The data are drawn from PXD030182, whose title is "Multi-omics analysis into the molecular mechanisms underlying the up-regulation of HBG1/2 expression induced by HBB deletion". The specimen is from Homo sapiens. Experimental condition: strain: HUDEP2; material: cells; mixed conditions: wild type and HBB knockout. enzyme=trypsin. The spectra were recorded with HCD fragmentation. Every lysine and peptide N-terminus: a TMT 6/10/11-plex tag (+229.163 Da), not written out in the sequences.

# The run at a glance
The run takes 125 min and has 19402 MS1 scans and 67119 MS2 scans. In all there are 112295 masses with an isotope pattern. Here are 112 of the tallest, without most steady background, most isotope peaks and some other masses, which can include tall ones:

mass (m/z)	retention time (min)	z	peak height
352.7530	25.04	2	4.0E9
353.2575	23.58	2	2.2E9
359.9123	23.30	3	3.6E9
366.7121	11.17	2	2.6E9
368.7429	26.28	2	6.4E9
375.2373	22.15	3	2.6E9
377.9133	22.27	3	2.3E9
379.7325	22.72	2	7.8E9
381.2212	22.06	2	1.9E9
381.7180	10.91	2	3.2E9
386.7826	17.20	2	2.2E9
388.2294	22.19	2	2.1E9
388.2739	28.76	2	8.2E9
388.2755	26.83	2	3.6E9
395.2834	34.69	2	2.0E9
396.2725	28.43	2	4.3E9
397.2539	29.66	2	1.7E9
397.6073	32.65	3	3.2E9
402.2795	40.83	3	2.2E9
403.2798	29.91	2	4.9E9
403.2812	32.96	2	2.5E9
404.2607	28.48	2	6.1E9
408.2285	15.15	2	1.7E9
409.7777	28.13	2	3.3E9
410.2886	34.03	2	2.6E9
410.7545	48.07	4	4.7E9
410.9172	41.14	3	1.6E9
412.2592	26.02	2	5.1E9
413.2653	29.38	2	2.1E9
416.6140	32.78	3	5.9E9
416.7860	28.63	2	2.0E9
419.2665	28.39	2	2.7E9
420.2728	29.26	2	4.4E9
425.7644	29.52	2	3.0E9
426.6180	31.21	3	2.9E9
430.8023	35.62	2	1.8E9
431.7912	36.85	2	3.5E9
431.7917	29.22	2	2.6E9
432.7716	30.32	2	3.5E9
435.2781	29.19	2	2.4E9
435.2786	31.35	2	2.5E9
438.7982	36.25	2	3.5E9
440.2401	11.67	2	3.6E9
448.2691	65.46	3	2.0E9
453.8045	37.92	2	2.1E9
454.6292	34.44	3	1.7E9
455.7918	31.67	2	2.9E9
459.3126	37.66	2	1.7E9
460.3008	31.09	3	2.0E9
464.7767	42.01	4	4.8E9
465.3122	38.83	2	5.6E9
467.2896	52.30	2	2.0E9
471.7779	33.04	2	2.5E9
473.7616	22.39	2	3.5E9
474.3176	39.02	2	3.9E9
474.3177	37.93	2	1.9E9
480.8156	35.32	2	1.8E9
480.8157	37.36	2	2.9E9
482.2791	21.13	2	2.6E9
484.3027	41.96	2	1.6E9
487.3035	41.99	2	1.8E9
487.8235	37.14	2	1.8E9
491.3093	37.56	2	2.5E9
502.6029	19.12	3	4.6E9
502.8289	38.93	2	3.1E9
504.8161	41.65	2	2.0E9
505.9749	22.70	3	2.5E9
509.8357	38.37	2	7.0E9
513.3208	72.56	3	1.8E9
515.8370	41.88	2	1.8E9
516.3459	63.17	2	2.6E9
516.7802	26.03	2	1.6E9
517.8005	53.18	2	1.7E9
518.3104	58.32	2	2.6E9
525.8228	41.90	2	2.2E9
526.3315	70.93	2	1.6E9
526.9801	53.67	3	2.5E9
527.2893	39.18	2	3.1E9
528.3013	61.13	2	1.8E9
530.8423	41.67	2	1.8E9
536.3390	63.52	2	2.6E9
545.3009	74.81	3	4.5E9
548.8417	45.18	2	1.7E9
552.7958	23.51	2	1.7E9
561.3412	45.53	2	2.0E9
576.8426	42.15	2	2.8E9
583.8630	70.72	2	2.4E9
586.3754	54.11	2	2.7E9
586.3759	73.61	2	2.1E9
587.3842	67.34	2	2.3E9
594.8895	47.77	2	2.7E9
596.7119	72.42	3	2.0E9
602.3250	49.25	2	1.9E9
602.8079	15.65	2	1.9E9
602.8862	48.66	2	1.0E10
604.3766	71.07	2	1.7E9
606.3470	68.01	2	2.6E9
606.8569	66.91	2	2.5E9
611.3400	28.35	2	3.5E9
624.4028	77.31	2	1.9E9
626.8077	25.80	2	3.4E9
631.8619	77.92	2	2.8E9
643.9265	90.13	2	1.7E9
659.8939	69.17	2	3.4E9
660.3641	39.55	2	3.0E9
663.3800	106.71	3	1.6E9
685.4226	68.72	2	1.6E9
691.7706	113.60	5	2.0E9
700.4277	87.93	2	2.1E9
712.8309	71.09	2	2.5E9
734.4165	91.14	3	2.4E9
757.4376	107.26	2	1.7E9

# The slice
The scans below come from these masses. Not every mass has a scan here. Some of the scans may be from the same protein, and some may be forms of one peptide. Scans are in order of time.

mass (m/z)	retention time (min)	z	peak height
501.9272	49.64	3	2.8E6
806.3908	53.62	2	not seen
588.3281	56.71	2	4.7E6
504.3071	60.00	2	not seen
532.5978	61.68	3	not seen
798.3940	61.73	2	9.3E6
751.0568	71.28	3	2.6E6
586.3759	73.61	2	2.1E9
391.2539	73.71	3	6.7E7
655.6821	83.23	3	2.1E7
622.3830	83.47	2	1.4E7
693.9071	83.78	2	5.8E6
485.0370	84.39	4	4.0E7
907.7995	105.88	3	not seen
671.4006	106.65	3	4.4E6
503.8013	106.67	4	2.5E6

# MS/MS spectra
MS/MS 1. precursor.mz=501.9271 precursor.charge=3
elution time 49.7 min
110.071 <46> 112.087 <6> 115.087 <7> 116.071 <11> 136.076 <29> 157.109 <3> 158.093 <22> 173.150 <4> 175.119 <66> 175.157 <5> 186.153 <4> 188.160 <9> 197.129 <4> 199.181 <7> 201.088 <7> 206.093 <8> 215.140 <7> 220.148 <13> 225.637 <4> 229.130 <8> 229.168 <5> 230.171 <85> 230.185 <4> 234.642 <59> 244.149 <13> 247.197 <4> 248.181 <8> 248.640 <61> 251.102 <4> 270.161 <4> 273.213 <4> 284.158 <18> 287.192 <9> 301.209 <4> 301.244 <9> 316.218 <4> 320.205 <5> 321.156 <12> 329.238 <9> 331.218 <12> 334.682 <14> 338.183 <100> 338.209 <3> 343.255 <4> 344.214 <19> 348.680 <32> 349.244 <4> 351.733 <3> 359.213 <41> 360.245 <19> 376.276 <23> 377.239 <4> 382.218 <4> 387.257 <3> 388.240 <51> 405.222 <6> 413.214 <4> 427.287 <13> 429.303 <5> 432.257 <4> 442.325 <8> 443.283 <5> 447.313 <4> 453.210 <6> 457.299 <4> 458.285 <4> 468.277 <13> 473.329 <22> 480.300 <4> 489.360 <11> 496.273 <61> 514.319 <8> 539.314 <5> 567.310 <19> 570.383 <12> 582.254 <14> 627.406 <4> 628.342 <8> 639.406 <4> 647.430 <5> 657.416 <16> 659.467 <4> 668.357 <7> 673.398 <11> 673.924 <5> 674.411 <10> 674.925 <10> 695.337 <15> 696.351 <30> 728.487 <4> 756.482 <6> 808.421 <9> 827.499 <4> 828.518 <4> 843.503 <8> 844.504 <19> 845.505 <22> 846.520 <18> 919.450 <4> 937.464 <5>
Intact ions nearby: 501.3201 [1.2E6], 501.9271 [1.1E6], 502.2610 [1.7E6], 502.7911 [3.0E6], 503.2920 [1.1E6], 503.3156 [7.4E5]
Call: EHAELIEDYR
P(correct): 99%
Alternatives: none
Source protein: Histone-lysine N-methyltransferase 2C (KMT2C, Q8NEZ4)
Annotated peaks: H immonium = 110.071 | R-17 immonium = 112.087 | Y immonium = 136.076 | y1-18 = 157.109 | y1-17 = 158.093 | y1 = 175.119 | int(AE) = 201.088 | tag ion = 230.171 | b2^2 = 248.640 | b3^2 = 284.158 | y2-17 = 321.156 | a1 = 331.218 | y2 = 338.183 | b4^2 = 348.680 | b1 = 359.213 | b5^2 = 405.222 | y3 = 453.210 | a2 = 468.277 | b2 = 496.273 | a3 = 539.314 | b3 = 567.310 | y4 = 582.254 | a4 = 668.357 | y5 = 695.337 | b4 = 696.351 | y6 = 808.421 | y7-18 = 919.450 | y7 = 937.464

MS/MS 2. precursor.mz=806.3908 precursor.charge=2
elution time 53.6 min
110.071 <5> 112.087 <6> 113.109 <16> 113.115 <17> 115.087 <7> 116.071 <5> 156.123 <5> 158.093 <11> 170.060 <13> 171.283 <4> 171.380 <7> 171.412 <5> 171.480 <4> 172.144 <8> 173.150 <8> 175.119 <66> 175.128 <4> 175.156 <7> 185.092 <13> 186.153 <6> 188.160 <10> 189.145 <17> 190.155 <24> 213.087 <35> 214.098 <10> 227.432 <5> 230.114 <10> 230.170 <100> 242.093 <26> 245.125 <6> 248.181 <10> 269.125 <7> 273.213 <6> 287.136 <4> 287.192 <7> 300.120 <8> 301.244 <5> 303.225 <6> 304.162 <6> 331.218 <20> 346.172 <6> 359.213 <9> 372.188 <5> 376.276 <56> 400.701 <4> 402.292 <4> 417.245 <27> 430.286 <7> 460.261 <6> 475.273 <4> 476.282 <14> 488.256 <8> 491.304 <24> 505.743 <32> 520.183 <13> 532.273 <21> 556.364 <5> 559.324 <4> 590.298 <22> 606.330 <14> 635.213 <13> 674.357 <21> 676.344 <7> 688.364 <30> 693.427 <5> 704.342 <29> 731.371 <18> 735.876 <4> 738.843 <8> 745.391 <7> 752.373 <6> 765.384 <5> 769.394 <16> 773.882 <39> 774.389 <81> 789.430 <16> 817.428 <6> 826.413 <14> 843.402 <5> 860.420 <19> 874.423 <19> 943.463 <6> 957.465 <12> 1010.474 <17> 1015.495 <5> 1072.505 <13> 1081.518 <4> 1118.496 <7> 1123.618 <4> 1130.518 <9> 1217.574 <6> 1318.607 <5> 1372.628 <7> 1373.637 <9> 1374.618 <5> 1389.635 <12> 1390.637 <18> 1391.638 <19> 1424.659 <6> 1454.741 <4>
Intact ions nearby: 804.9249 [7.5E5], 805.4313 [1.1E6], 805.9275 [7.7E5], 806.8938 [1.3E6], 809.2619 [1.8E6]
Call: TVEDADM(+15.99)ELTSR
P(correct): 90%
Alternatives: none
Source protein: Anaphase-promoting complex subunit 5 (ANAPC5, Q9UJX4)
Annotated peaks: R-17 immonium = 112.087 | y1-17 = 158.093 | y1 = 175.119 | tag ion = 230.170 | y2-17 = 245.125 | a1 = 303.225 | b1 = 331.218 | y3-17 = 346.172 | a2 = 402.292 | b2 = 430.286 | y4 = 476.282 | b3 = 559.324 | b4 = 674.357 | y6-64 = 688.364 | b5 = 745.391 | parent-64^2 = 774.389 | b6 = 860.420 | y8-64 = 874.423 | b7-64 = 943.463 | b8-64 = 1072.505 | b8-18 = 1118.496

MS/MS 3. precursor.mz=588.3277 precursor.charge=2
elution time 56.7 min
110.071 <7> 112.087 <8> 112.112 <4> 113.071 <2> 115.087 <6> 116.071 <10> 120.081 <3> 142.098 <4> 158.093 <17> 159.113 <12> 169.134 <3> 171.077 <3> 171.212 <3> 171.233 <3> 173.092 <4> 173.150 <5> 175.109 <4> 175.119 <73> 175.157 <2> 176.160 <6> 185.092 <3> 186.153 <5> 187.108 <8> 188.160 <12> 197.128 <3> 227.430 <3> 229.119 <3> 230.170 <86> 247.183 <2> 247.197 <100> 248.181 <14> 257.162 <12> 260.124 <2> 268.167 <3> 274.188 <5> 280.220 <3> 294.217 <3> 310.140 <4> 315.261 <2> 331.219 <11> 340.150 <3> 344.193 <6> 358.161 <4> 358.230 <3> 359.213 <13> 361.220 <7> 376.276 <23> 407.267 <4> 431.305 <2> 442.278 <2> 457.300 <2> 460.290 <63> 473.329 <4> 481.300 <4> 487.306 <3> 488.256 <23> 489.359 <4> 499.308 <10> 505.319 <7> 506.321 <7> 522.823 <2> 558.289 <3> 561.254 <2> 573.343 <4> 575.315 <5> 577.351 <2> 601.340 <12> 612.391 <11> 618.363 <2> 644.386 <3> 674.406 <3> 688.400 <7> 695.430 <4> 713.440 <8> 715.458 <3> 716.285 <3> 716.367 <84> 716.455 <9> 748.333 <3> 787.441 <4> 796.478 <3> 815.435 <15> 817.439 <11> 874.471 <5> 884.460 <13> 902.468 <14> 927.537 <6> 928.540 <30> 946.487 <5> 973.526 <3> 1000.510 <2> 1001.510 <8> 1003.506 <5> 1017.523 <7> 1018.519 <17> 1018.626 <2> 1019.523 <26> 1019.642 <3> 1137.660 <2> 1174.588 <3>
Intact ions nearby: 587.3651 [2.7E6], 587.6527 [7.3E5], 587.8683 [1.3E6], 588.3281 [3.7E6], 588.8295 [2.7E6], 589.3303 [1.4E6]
Call: EELDVSVR
P(correct): 99%
Alternatives: none
Source protein: Anaphase-promoting complex subunit 5 (ANAPC5, Q9UJX4)
Annotated peaks: R-17 immonium = 112.087 | y1-17 = 158.093 | y1 = 175.119 | tag ion = 230.170 | y2-17 = 257.162 | y2 = 274.188 | a1 = 331.219 | int(ELD-18) = 340.150 | y3-17 = 344.193 | int(ELD) = 358.161 | b1 = 359.213 | y3 = 361.220 | y4-18 = 442.278 | y4 = 460.290 | b2 = 488.256 | y5-17 = 558.289 | a3 = 573.343 | y5 = 575.315 | b3 = 601.340 | y6 = 688.400 | b4 = 716.367 | a5 = 787.441 | b5 = 815.435 | y7 = 817.439 | a6 = 874.471 | b6-18 = 884.460 | b6 = 902.468

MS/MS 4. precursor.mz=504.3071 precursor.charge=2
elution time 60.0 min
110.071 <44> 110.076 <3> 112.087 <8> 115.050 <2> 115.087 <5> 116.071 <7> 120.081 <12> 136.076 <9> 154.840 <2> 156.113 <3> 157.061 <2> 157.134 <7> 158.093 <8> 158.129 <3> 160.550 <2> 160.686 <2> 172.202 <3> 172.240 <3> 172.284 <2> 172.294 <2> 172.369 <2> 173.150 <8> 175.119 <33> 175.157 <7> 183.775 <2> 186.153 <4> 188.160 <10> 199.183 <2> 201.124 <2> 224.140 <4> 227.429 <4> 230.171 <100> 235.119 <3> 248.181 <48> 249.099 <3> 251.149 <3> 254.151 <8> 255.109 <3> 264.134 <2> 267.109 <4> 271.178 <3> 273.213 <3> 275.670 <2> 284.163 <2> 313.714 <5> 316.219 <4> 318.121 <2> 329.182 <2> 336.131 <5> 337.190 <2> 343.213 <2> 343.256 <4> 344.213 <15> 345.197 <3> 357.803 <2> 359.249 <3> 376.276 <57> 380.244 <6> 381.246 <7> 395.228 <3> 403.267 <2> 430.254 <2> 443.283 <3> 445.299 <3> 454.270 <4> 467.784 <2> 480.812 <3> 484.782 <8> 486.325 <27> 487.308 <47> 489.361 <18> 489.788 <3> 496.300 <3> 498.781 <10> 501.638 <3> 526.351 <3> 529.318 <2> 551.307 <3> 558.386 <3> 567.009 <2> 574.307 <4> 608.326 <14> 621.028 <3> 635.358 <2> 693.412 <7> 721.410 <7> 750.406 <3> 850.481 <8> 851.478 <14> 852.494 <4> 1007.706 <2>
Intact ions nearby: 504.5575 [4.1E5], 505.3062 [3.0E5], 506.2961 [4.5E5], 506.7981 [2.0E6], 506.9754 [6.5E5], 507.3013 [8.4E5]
Call: no peptide assigned

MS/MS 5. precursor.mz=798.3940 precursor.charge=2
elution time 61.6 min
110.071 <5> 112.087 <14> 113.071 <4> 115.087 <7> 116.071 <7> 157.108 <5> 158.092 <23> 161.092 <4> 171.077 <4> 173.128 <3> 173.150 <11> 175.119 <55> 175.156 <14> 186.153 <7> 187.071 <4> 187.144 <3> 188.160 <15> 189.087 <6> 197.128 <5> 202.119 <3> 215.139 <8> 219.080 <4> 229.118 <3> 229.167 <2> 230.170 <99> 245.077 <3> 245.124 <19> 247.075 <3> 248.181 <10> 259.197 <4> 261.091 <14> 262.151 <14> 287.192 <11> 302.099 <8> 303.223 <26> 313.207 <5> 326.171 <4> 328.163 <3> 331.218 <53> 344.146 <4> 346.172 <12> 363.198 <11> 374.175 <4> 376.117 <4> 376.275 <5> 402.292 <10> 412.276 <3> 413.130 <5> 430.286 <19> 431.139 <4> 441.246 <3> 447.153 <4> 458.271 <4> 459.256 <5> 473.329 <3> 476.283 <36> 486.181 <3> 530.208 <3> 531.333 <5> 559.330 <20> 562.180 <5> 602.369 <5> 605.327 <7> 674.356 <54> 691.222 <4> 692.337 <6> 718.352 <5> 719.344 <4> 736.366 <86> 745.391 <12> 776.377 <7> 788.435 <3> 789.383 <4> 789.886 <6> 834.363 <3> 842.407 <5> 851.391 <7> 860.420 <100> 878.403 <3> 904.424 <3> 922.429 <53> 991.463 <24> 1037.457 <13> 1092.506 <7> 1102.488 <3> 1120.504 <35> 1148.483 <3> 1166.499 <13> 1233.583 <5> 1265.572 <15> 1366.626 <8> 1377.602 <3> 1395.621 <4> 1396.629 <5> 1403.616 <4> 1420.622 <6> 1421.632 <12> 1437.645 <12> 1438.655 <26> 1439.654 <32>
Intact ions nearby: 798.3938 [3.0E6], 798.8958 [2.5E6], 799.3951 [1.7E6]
Relative to scan 2, the neutral mass is about 15.99 Da lighter. The peaks in common include that scan's b1, b2, b3, b4, b5, b6, y1 and y4.
Call: TVEDADMELTSR
P(correct): 99%
Alternatives: none
Source protein: Anaphase-promoting complex subunit 5 (ANAPC5, Q9UJX4)
Annotated peaks: R-17 immonium = 112.087 | y1-18 = 157.108 | y1-17 = 158.092 | int(TS-28) = 161.092 | int(TS-18) = 171.077 | y1 = 175.119 | int(DA) = 187.071 | int(LT-28) = 187.144 | int(TS) = 189.087 | int(LT-18) = 197.128 | int(LT) = 215.139 | int(DM-28) = 219.080 | int(VE) = 229.118 | tag ion = 230.170 | int(ED) = 245.077 | y2-17 = 245.124 | int(DM) = 247.075 | int(ME) = 261.091 | y2 = 262.151 | int(DAD) = 302.099 | a1 = 303.223 | b1 = 331.218 | int(VED) = 344.146 | y3-17 = 346.172 | y3 = 363.198 | int(MEL) = 374.175 | int(DME) = 376.117 | a2 = 402.292 | b2-18 = 412.276 | b2 = 430.286 | int(EDAD) = 431.139 | int(ADME) = 447.153 | y4-18 = 458.271 | y4-17 = 459.256 | y4 = 476.283 | a3 = 531.333 | b3 = 559.330 | y5 = 605.327 | b4 = 674.356 | y6-18 = 718.352 | y6-17 = 719.344 | y6 = 736.366 | b5 = 745.391 | parent-18^2 = 789.383 | parent-17^2 = 789.886 | y7-17 = 834.363 | b6-18 = 842.407 | y7 = 851.391 | b6 = 860.420 | y8-18 = 904.424 | y8 = 922.429 | b7 = 991.463 | y9 = 1037.457 | a8 = 1092.506 | b8-18 = 1102.488 | b8 = 1120.504 | y10-18 = 1148.483 | y10 = 1166.499 | b9 = 1233.583 | y11 = 1265.572

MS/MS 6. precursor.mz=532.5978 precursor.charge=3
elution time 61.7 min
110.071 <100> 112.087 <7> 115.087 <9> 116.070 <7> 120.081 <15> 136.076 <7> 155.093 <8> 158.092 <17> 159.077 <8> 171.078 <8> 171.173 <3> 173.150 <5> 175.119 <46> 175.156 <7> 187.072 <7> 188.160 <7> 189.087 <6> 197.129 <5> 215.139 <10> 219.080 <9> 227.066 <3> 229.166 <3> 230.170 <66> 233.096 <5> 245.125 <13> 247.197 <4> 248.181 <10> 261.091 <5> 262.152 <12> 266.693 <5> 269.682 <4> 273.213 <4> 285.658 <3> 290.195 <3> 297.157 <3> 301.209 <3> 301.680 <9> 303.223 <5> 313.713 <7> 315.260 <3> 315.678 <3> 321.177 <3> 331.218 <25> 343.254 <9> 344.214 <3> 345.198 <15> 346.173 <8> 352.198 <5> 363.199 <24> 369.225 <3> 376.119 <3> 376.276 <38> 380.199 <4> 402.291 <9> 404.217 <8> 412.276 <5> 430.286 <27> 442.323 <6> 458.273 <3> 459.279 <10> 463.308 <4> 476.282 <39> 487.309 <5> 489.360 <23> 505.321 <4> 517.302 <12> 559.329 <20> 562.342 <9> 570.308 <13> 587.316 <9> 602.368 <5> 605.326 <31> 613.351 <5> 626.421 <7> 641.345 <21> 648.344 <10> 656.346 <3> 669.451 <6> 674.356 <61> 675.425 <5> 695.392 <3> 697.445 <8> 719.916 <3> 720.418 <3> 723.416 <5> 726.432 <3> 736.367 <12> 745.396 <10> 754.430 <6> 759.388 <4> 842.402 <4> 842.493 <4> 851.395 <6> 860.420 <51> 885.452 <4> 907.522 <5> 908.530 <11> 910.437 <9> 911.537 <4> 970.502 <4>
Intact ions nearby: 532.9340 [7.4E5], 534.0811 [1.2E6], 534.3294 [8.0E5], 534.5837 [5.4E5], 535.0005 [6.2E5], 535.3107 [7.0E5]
The same neutral mass as scan 5, in a different charge state and at about the same time. Recurring here: that scan's b6, y1, y2, y3, y4, y5, y6 and y7.
Call: TVEDADMELTSR
P(correct): 99%
Alternatives: none
Source protein: Anaphase-promoting complex subunit 5 (ANAPC5, Q9UJX4)
Annotated peaks: R-17 immonium = 112.087 | y1-17 = 158.092 | y1 = 175.119 | tag ion = 230.170 | y2-17 = 245.125 | y2 = 262.152 | a1 = 303.223 | b1 = 331.218 | y3-17 = 346.173 | y3 = 363.199 | int(DME) = 376.119 | a2 = 402.291 | b2-18 = 412.276 | b2 = 430.286 | y4-18 = 458.273 | y4 = 476.282 | b3 = 559.329 | y5-18 = 587.316 | y5 = 605.326 | b4-18 = 656.346 | b4 = 674.356 | y6 = 736.367 | b5 = 745.396 | b6-18 = 842.402 | y7 = 851.395 | b6 = 860.420

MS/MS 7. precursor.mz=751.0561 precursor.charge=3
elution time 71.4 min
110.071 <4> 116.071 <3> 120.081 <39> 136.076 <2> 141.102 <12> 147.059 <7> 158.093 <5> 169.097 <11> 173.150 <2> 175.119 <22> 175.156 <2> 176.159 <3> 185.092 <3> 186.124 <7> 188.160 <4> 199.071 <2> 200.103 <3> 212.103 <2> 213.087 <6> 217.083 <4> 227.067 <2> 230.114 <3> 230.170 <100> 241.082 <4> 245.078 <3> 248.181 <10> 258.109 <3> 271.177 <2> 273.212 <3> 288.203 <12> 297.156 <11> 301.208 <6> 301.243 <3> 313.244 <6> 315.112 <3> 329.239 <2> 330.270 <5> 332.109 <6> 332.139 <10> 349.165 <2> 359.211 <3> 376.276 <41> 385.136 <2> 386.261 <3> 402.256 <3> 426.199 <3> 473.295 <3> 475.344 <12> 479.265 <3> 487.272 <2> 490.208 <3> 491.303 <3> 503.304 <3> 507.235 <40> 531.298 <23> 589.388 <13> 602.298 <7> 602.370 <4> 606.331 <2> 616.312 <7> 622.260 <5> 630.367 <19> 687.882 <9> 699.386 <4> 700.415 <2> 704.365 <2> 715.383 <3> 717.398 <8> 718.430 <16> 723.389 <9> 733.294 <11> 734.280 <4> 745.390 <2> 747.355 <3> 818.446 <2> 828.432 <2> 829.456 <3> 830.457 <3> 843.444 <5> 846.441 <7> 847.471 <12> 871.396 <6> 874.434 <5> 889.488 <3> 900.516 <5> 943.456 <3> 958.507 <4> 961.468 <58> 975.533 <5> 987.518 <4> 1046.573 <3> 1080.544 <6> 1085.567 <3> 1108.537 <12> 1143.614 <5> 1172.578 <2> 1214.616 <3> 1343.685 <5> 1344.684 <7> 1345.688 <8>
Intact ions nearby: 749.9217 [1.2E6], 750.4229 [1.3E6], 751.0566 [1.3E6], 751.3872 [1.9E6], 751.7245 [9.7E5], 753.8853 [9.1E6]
Call: ATEVSEDFPAQEENVK
P(correct): 99%
Alternatives: none
Source protein: Protein C-mannosyl-transferase DPY19L3 (DPY19L3, Q6ZPD9)
Annotated peaks: F immonium = 120.081 | tag ion = 230.170 | a1 = 273.212 | int(PAQ) = 297.156 | b1 = 301.208 | int(SED) = 332.109 | y1 = 376.276 | b2 = 402.256 | int(PAQE) = 426.199 | y2 = 475.344 | y6-18^2 = 479.265 | a3 = 503.304 | b3 = 531.298 | y3 = 589.388 | a4 = 602.370 | b4 = 630.367 | b5-18 = 699.386 | y4-18 = 700.415 | b5 = 717.398 | y4 = 718.430 | a6 = 818.446 | b6-18 = 828.432 | y5-18 = 829.456 | y5-18 13C = 830.457 | b6 = 846.441 | y5 = 847.471 | b7-18 = 943.456 | y6-17 = 958.507 | b7 = 961.468 | y6 = 975.533 | y7 = 1046.573 | a8 = 1080.544 | b8 = 1108.537 | y8 = 1143.614
Probable second peptide in the scan: EQDLQLEELR, charge 2, m/z 751.41; its peaks: y1 = 175.119 | y2 = 288.203 | b2 = 487.272 | b3 = 602.298 | b4 = 715.383 | b5 = 843.444 | y7 = 900.516 | b7 = 1085.567 | b8 = 1214.616

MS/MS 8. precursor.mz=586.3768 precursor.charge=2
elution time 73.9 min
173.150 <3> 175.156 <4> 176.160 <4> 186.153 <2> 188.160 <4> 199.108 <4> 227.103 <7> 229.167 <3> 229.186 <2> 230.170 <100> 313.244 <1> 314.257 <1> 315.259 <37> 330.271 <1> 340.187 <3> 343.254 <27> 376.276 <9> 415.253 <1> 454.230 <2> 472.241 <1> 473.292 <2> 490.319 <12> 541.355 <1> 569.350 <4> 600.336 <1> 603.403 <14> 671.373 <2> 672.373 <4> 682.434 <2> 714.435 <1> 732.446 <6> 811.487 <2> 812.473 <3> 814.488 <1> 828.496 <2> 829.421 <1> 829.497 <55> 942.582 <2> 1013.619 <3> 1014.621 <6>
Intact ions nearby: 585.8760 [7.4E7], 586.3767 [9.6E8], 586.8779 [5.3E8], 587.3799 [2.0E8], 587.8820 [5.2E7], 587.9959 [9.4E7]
Call: IPELGGK
P(correct): 99%
Alternatives: none
Source protein: Histone-lysine N-methyltransferase 2C (KMT2C, Q8NEZ4)
Annotated peaks: int(PE-28) = 199.108 | int(PE) = 227.103 | tag ion = 230.170 | a1 = 315.259 | int(PEL) = 340.187 | b1 = 343.254 | y1 = 376.276 | y6^2 = 415.253 | int(PELGG) = 454.230 | y3-17 = 473.292 | y3 = 490.319 | a3 = 541.355 | b3 = 569.350 | y4 = 603.403 | b4 = 682.434 | y5-18 = 714.435 | y5 = 732.446 | y6-18 = 811.487 | y6-17 = 812.473 | y6 = 829.497

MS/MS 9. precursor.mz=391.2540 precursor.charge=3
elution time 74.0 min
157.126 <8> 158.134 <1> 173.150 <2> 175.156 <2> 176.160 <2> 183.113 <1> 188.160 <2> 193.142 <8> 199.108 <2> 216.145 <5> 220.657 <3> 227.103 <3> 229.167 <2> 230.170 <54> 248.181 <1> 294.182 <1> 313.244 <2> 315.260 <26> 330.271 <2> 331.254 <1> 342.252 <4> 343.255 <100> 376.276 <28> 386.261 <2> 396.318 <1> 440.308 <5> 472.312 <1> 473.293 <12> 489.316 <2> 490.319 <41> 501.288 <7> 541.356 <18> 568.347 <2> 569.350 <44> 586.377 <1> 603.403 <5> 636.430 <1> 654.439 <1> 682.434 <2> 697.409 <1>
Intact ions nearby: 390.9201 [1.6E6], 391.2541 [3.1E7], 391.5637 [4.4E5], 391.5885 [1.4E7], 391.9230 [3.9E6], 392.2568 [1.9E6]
The same neutral mass as scan 8, at another charge and at about the same time. The peaks in common include that scan's b1, b3, b4, y1, y3 and y4.
Call: IPELGGK
P(correct): 95%
Alternatives: none
Source protein: Histone-lysine N-methyltransferase 2C (KMT2C, Q8NEZ4)
Annotated peaks: int(PE-28) = 199.108 | int(PE) = 227.103 | tag ion = 230.170 | a1 = 315.260 | b1 = 343.255 | y1 = 376.276 | b2 = 440.308 | y3-18 = 472.312 | y3-17 = 473.293 | y3 = 490.319 | a3 = 541.356 | b3 = 569.350 | y4-17 = 586.377 | y4 = 603.403 | a4 = 654.439 | b4 = 682.434

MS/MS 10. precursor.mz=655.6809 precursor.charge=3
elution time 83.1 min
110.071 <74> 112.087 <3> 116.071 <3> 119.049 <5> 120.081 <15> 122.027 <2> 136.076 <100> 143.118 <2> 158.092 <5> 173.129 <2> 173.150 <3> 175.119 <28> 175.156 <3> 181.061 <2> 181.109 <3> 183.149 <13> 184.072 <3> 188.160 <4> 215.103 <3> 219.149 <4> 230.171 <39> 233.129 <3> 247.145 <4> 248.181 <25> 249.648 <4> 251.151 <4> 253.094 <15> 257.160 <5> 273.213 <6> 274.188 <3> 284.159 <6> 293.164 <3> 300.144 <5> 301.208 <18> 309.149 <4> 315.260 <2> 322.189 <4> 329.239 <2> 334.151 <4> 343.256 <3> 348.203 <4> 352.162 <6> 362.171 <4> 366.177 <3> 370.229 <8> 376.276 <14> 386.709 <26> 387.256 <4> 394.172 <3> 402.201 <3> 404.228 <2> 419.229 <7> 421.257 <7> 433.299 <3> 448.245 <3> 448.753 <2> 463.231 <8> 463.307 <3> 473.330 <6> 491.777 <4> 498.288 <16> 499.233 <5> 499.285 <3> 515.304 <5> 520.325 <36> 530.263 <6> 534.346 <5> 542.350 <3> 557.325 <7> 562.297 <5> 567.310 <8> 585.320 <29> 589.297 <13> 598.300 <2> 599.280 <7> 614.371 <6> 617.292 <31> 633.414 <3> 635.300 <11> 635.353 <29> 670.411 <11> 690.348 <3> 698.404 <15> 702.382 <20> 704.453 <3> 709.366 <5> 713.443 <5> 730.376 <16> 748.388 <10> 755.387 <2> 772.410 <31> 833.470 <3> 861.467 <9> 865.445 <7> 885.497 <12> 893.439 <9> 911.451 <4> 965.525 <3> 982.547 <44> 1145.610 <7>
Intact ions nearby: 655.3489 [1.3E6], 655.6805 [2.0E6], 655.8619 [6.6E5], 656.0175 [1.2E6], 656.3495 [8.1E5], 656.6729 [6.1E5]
Call: no reliable match

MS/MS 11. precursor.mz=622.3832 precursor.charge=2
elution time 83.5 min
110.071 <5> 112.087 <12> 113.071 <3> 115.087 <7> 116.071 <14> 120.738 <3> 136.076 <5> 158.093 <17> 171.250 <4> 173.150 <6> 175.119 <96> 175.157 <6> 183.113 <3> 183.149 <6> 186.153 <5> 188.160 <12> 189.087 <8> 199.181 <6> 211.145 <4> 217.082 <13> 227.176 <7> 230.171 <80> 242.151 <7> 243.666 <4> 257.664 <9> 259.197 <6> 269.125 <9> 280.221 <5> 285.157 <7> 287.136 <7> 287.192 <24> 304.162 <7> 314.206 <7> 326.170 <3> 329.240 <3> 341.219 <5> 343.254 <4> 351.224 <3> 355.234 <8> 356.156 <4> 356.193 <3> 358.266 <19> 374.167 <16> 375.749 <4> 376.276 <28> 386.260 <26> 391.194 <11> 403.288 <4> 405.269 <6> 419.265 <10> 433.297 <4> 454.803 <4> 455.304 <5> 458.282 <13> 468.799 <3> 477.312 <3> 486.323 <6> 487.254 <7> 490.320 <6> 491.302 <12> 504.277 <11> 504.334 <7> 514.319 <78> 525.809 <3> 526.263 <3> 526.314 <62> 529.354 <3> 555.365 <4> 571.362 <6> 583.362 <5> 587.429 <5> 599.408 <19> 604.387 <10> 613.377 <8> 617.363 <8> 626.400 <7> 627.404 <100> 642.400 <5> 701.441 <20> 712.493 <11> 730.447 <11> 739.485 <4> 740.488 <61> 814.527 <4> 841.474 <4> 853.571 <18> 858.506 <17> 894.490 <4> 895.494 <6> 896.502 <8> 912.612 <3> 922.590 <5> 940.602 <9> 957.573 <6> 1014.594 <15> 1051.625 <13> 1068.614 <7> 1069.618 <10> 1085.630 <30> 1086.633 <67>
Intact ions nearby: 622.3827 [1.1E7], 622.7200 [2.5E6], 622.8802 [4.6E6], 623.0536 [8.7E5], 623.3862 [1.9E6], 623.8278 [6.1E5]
Call: GVQLLLSER
P(correct): 99%
Alternatives: none
Source protein: Ferroptosis suppressor protein 1 (AIFM2, Q9BRQ8)
Annotated peaks: R-17 immonium = 112.087 | y1-17 = 158.093 | y1 = 175.119 | int(SE-28) = 189.087 | int(LL-28) = 199.181 | int(SE) = 217.082 | int(LL) = 227.176 | tag ion = 230.171 | int(QL) = 242.151 | a1 = 259.197 | y2-17 = 287.136 | b1 = 287.192 | y2 = 304.162 | int(LLS) = 314.206 | int(VQL) = 341.219 | int(QLL) = 355.234 | a2 = 358.266 | y3-17 = 374.167 | b2 = 386.260 | y3 = 391.194 | a3 = 486.323 | y4-17 = 487.254 | y4 = 504.277 | b3 = 514.319 | a4 = 599.408 | parent-18^2 = 613.377 | y5 = 617.363 | b4 = 627.404 | a5 = 712.493 | y6 = 730.447 | b5 = 740.488 | y7-17 = 841.474 | b6 = 853.571 | y7 = 858.506 | a7 = 912.612 | b7-18 = 922.590 | b7 = 940.602 | y8 = 957.573

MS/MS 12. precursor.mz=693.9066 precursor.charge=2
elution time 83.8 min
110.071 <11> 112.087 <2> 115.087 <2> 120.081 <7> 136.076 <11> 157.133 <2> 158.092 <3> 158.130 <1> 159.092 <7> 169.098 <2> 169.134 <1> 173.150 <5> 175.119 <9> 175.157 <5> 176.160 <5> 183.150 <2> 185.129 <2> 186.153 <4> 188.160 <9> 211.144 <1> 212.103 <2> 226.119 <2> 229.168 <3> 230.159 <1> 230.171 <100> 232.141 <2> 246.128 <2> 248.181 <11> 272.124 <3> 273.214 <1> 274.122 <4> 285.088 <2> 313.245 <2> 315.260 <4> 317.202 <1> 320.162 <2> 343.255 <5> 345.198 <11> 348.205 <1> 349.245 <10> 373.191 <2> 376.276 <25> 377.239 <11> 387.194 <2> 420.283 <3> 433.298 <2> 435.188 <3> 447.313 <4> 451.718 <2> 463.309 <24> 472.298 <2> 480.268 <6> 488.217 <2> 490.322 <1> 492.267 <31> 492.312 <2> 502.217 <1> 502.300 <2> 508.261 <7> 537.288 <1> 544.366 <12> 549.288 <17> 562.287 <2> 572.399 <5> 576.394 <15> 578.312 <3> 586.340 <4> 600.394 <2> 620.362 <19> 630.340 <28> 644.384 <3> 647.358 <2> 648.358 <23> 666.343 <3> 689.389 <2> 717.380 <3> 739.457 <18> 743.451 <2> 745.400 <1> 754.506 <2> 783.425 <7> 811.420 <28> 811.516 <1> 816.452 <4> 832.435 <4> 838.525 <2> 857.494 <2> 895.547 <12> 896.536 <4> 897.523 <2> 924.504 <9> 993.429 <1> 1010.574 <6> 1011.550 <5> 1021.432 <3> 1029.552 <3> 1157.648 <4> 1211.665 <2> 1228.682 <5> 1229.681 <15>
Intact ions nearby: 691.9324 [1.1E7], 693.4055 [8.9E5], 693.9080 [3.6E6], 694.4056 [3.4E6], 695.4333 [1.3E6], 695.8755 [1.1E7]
Call: FDGVYISK
P(correct): 99%
Alternatives: none
Source protein: F-box only protein 9 (FBXO9, Q9UK97)
Annotated peaks: F immonium = 120.081 | Y immonium = 136.076 | tag ion = 230.171 | int(DGV) = 272.124 | int(GVY) = 320.162 | a1 = 349.245 | y1 = 376.276 | b1 = 377.239 | int(DGVY) = 435.188 | y2 = 463.309 | b2 = 492.267 | b3 = 549.288 | y3 = 576.394 | a4 = 620.362 | b4-18 = 630.340 | b4 = 648.358 | y4 = 739.457 | a5 = 783.425 | b5 = 811.420 | y5 = 838.525 | y6 = 895.547 | b6 = 924.504 | y7 = 1010.574
Probable second peptide in the scan: IENMVPVK, charge 2, m/z 694.42; its peaks: b2 = 472.298 | y3 = 572.399 | b3 = 586.340 | b4 = 717.380 | b5 = 816.452

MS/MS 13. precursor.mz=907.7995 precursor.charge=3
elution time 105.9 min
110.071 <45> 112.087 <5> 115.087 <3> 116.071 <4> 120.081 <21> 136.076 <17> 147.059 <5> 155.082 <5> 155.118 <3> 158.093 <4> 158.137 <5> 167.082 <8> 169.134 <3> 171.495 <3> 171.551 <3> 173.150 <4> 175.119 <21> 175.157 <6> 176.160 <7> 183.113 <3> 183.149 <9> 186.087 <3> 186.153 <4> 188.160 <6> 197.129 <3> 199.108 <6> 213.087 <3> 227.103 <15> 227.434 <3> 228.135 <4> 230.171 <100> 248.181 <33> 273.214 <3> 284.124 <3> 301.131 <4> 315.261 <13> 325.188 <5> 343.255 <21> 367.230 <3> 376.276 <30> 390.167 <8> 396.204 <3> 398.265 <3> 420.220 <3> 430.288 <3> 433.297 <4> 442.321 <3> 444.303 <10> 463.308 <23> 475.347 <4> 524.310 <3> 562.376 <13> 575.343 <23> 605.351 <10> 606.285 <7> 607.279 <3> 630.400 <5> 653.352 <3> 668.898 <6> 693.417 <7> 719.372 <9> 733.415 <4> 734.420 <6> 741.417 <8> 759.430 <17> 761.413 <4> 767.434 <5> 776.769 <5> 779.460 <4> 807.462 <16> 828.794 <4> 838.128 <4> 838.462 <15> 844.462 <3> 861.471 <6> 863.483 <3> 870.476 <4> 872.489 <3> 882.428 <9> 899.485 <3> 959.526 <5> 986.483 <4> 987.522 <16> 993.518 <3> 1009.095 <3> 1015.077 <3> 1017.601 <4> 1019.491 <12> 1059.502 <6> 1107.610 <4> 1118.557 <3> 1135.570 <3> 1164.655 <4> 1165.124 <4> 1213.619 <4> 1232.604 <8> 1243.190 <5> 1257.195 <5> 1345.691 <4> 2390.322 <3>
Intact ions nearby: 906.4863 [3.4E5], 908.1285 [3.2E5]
Call: LTMPSPMPEYLNVHYIGESASR
P(correct): 90%
Alternatives: none
Source protein: Nuclear receptor subfamily 2 group C member 1 (NR2C1, P13056)
Annotated peaks: H immonium = 110.071 | R-17 immonium = 112.087 | Y immonium = 136.076 | y1-17 = 158.093 | y1 = 175.119 | tag ion = 230.171 | a1 = 315.261 | b1 = 343.255 | int(PEY) = 390.167 | y4 = 420.220 | b2 = 444.303 | b3 = 575.343 | y6 = 606.285 | y7 = 719.372 | b5-18 = 741.417 | b5 = 759.430 | y8 = 882.428 | a7 = 959.526 | b7 = 987.522 | y9 = 1019.491 | y10 = 1118.557 | b9 = 1213.619 | y11 = 1232.604 | y12 = 1345.691

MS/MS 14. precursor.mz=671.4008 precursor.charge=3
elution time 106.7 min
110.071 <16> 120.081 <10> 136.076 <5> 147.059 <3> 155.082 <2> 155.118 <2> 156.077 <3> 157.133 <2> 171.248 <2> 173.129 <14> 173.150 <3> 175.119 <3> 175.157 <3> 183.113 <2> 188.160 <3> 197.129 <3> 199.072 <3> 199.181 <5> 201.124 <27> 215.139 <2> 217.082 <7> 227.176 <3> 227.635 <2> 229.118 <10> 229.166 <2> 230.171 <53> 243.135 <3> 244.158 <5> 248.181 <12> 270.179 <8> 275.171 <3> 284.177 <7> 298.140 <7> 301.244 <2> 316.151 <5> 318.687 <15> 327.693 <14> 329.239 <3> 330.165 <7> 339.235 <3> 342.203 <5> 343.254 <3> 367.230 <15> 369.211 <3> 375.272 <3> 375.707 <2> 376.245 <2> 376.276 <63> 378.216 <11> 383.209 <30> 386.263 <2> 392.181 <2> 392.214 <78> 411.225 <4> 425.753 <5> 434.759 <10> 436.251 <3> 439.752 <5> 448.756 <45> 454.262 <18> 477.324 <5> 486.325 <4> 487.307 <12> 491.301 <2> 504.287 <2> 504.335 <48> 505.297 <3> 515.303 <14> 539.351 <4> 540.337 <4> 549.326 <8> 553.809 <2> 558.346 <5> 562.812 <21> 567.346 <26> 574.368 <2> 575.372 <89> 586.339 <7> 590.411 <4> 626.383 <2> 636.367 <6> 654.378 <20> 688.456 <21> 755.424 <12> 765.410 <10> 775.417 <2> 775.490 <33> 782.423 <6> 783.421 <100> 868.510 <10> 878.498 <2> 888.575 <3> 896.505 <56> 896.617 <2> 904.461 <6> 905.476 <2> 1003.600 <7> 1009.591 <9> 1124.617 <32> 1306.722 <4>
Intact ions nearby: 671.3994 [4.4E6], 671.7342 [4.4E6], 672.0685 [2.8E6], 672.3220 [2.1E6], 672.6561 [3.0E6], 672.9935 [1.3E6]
Call: HSLSELIDISIAQK
P(correct): 99%
Alternatives: none
Source protein: Anaphase-promoting complex subunit 5 (ANAPC5, Q9UJX4)
Annotated peaks: H immonium = 110.071 | int(SL-28) = 173.129 | int(SL-18) = 183.113 | int(SE-18) = 199.072 | int(LI-28) = 199.181 | int(SL) = 201.124 | int(EL-28) = 215.139 | int(SE) = 217.082 | int(LI) = 227.176 | b2^2 = 227.635 | int(ID) = 229.118 | tag ion = 230.171 | int(EL) = 243.135 | y2-17^2 = 244.158 | b3-18^2 = 275.171 | b3^2 = 284.177 | int(DIS-18) = 298.140 | int(DIS) = 316.151 | b4-18^2 = 318.687 | b4^2 = 327.693 | int(LSE) = 330.165 | a1 = 339.235 | int(LID) = 342.203 | b1 = 367.230 | y1 = 376.276 | b5-18^2 = 383.209 | b5^2 = 392.214 | b2-18 = 436.251 | b6-18^2 = 439.752 | b6^2 = 448.756 | b2 = 454.262 | y2-18 = 486.325 | y2-17 = 487.307 | y2 = 504.335 | b7^2 = 505.297 | a3 = 539.351 | y13^3 = 549.326 | b8-18^2 = 553.809 | y3-17 = 558.346 | b8^2 = 562.812 | b3 = 567.346 | y3 = 575.372 | a4 = 626.383 | b4-18 = 636.367 | b4 = 654.378 | y4 = 688.456 | a5 = 755.424 | b5-18 = 765.410 | y5 = 775.490 | b5 = 783.421 | a6 = 868.510 | b6-18 = 878.498 | y6 = 888.575 | b6 = 896.505 | y7 = 1003.600 | b7 = 1009.591 | b8 = 1124.617 | b10-18 = 1306.722

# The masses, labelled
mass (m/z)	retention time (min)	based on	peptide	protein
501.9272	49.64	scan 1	EHAELIEDYR	KMT2C
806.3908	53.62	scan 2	TVEDADM(+15.99)ELTSR	ANAPC5
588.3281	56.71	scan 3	EELDVSVR	ANAPC5
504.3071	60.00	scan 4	unknown	-
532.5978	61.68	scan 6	TVEDADMELTSR	ANAPC5
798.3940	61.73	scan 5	TVEDADMELTSR	ANAPC5
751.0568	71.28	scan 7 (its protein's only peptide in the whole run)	ATEVSEDFPAQEENVK	DPY19L3 (rests on one peptide)
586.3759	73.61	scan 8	IPELGGK	KMT2C
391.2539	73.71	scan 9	IPELGGK	KMT2C
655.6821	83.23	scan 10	unknown	-
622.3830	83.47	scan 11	GVQLLLSER	AIFM2
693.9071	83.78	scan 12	FDGVYISK	FBXO9
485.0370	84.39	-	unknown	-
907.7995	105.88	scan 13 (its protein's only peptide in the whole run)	LTMPSPMPEYLNVHYIGESASR	NR2C1 (rests on one peptide)
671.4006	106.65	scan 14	HSLSELIDISIAQK	ANAPC5
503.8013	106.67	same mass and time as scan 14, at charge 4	HSLSELIDISIAQK	ANAPC5

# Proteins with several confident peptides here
- Scans 1, 8 and 9: 2 peptides of Histone-lysine N-methyltransferase 2C (KMT2C, Q8NEZ4). These scans cover residues 1512-1518 and 3257-3266 of its 4911 residues.
- Scans 2, 3, 5, 6 and 14: 3 peptides of Anaphase-promoting complex subunit 5 (ANAPC5, Q9UJX4). These scans cover residues 169-180, 190-197 and 412-425 of its 755 residues.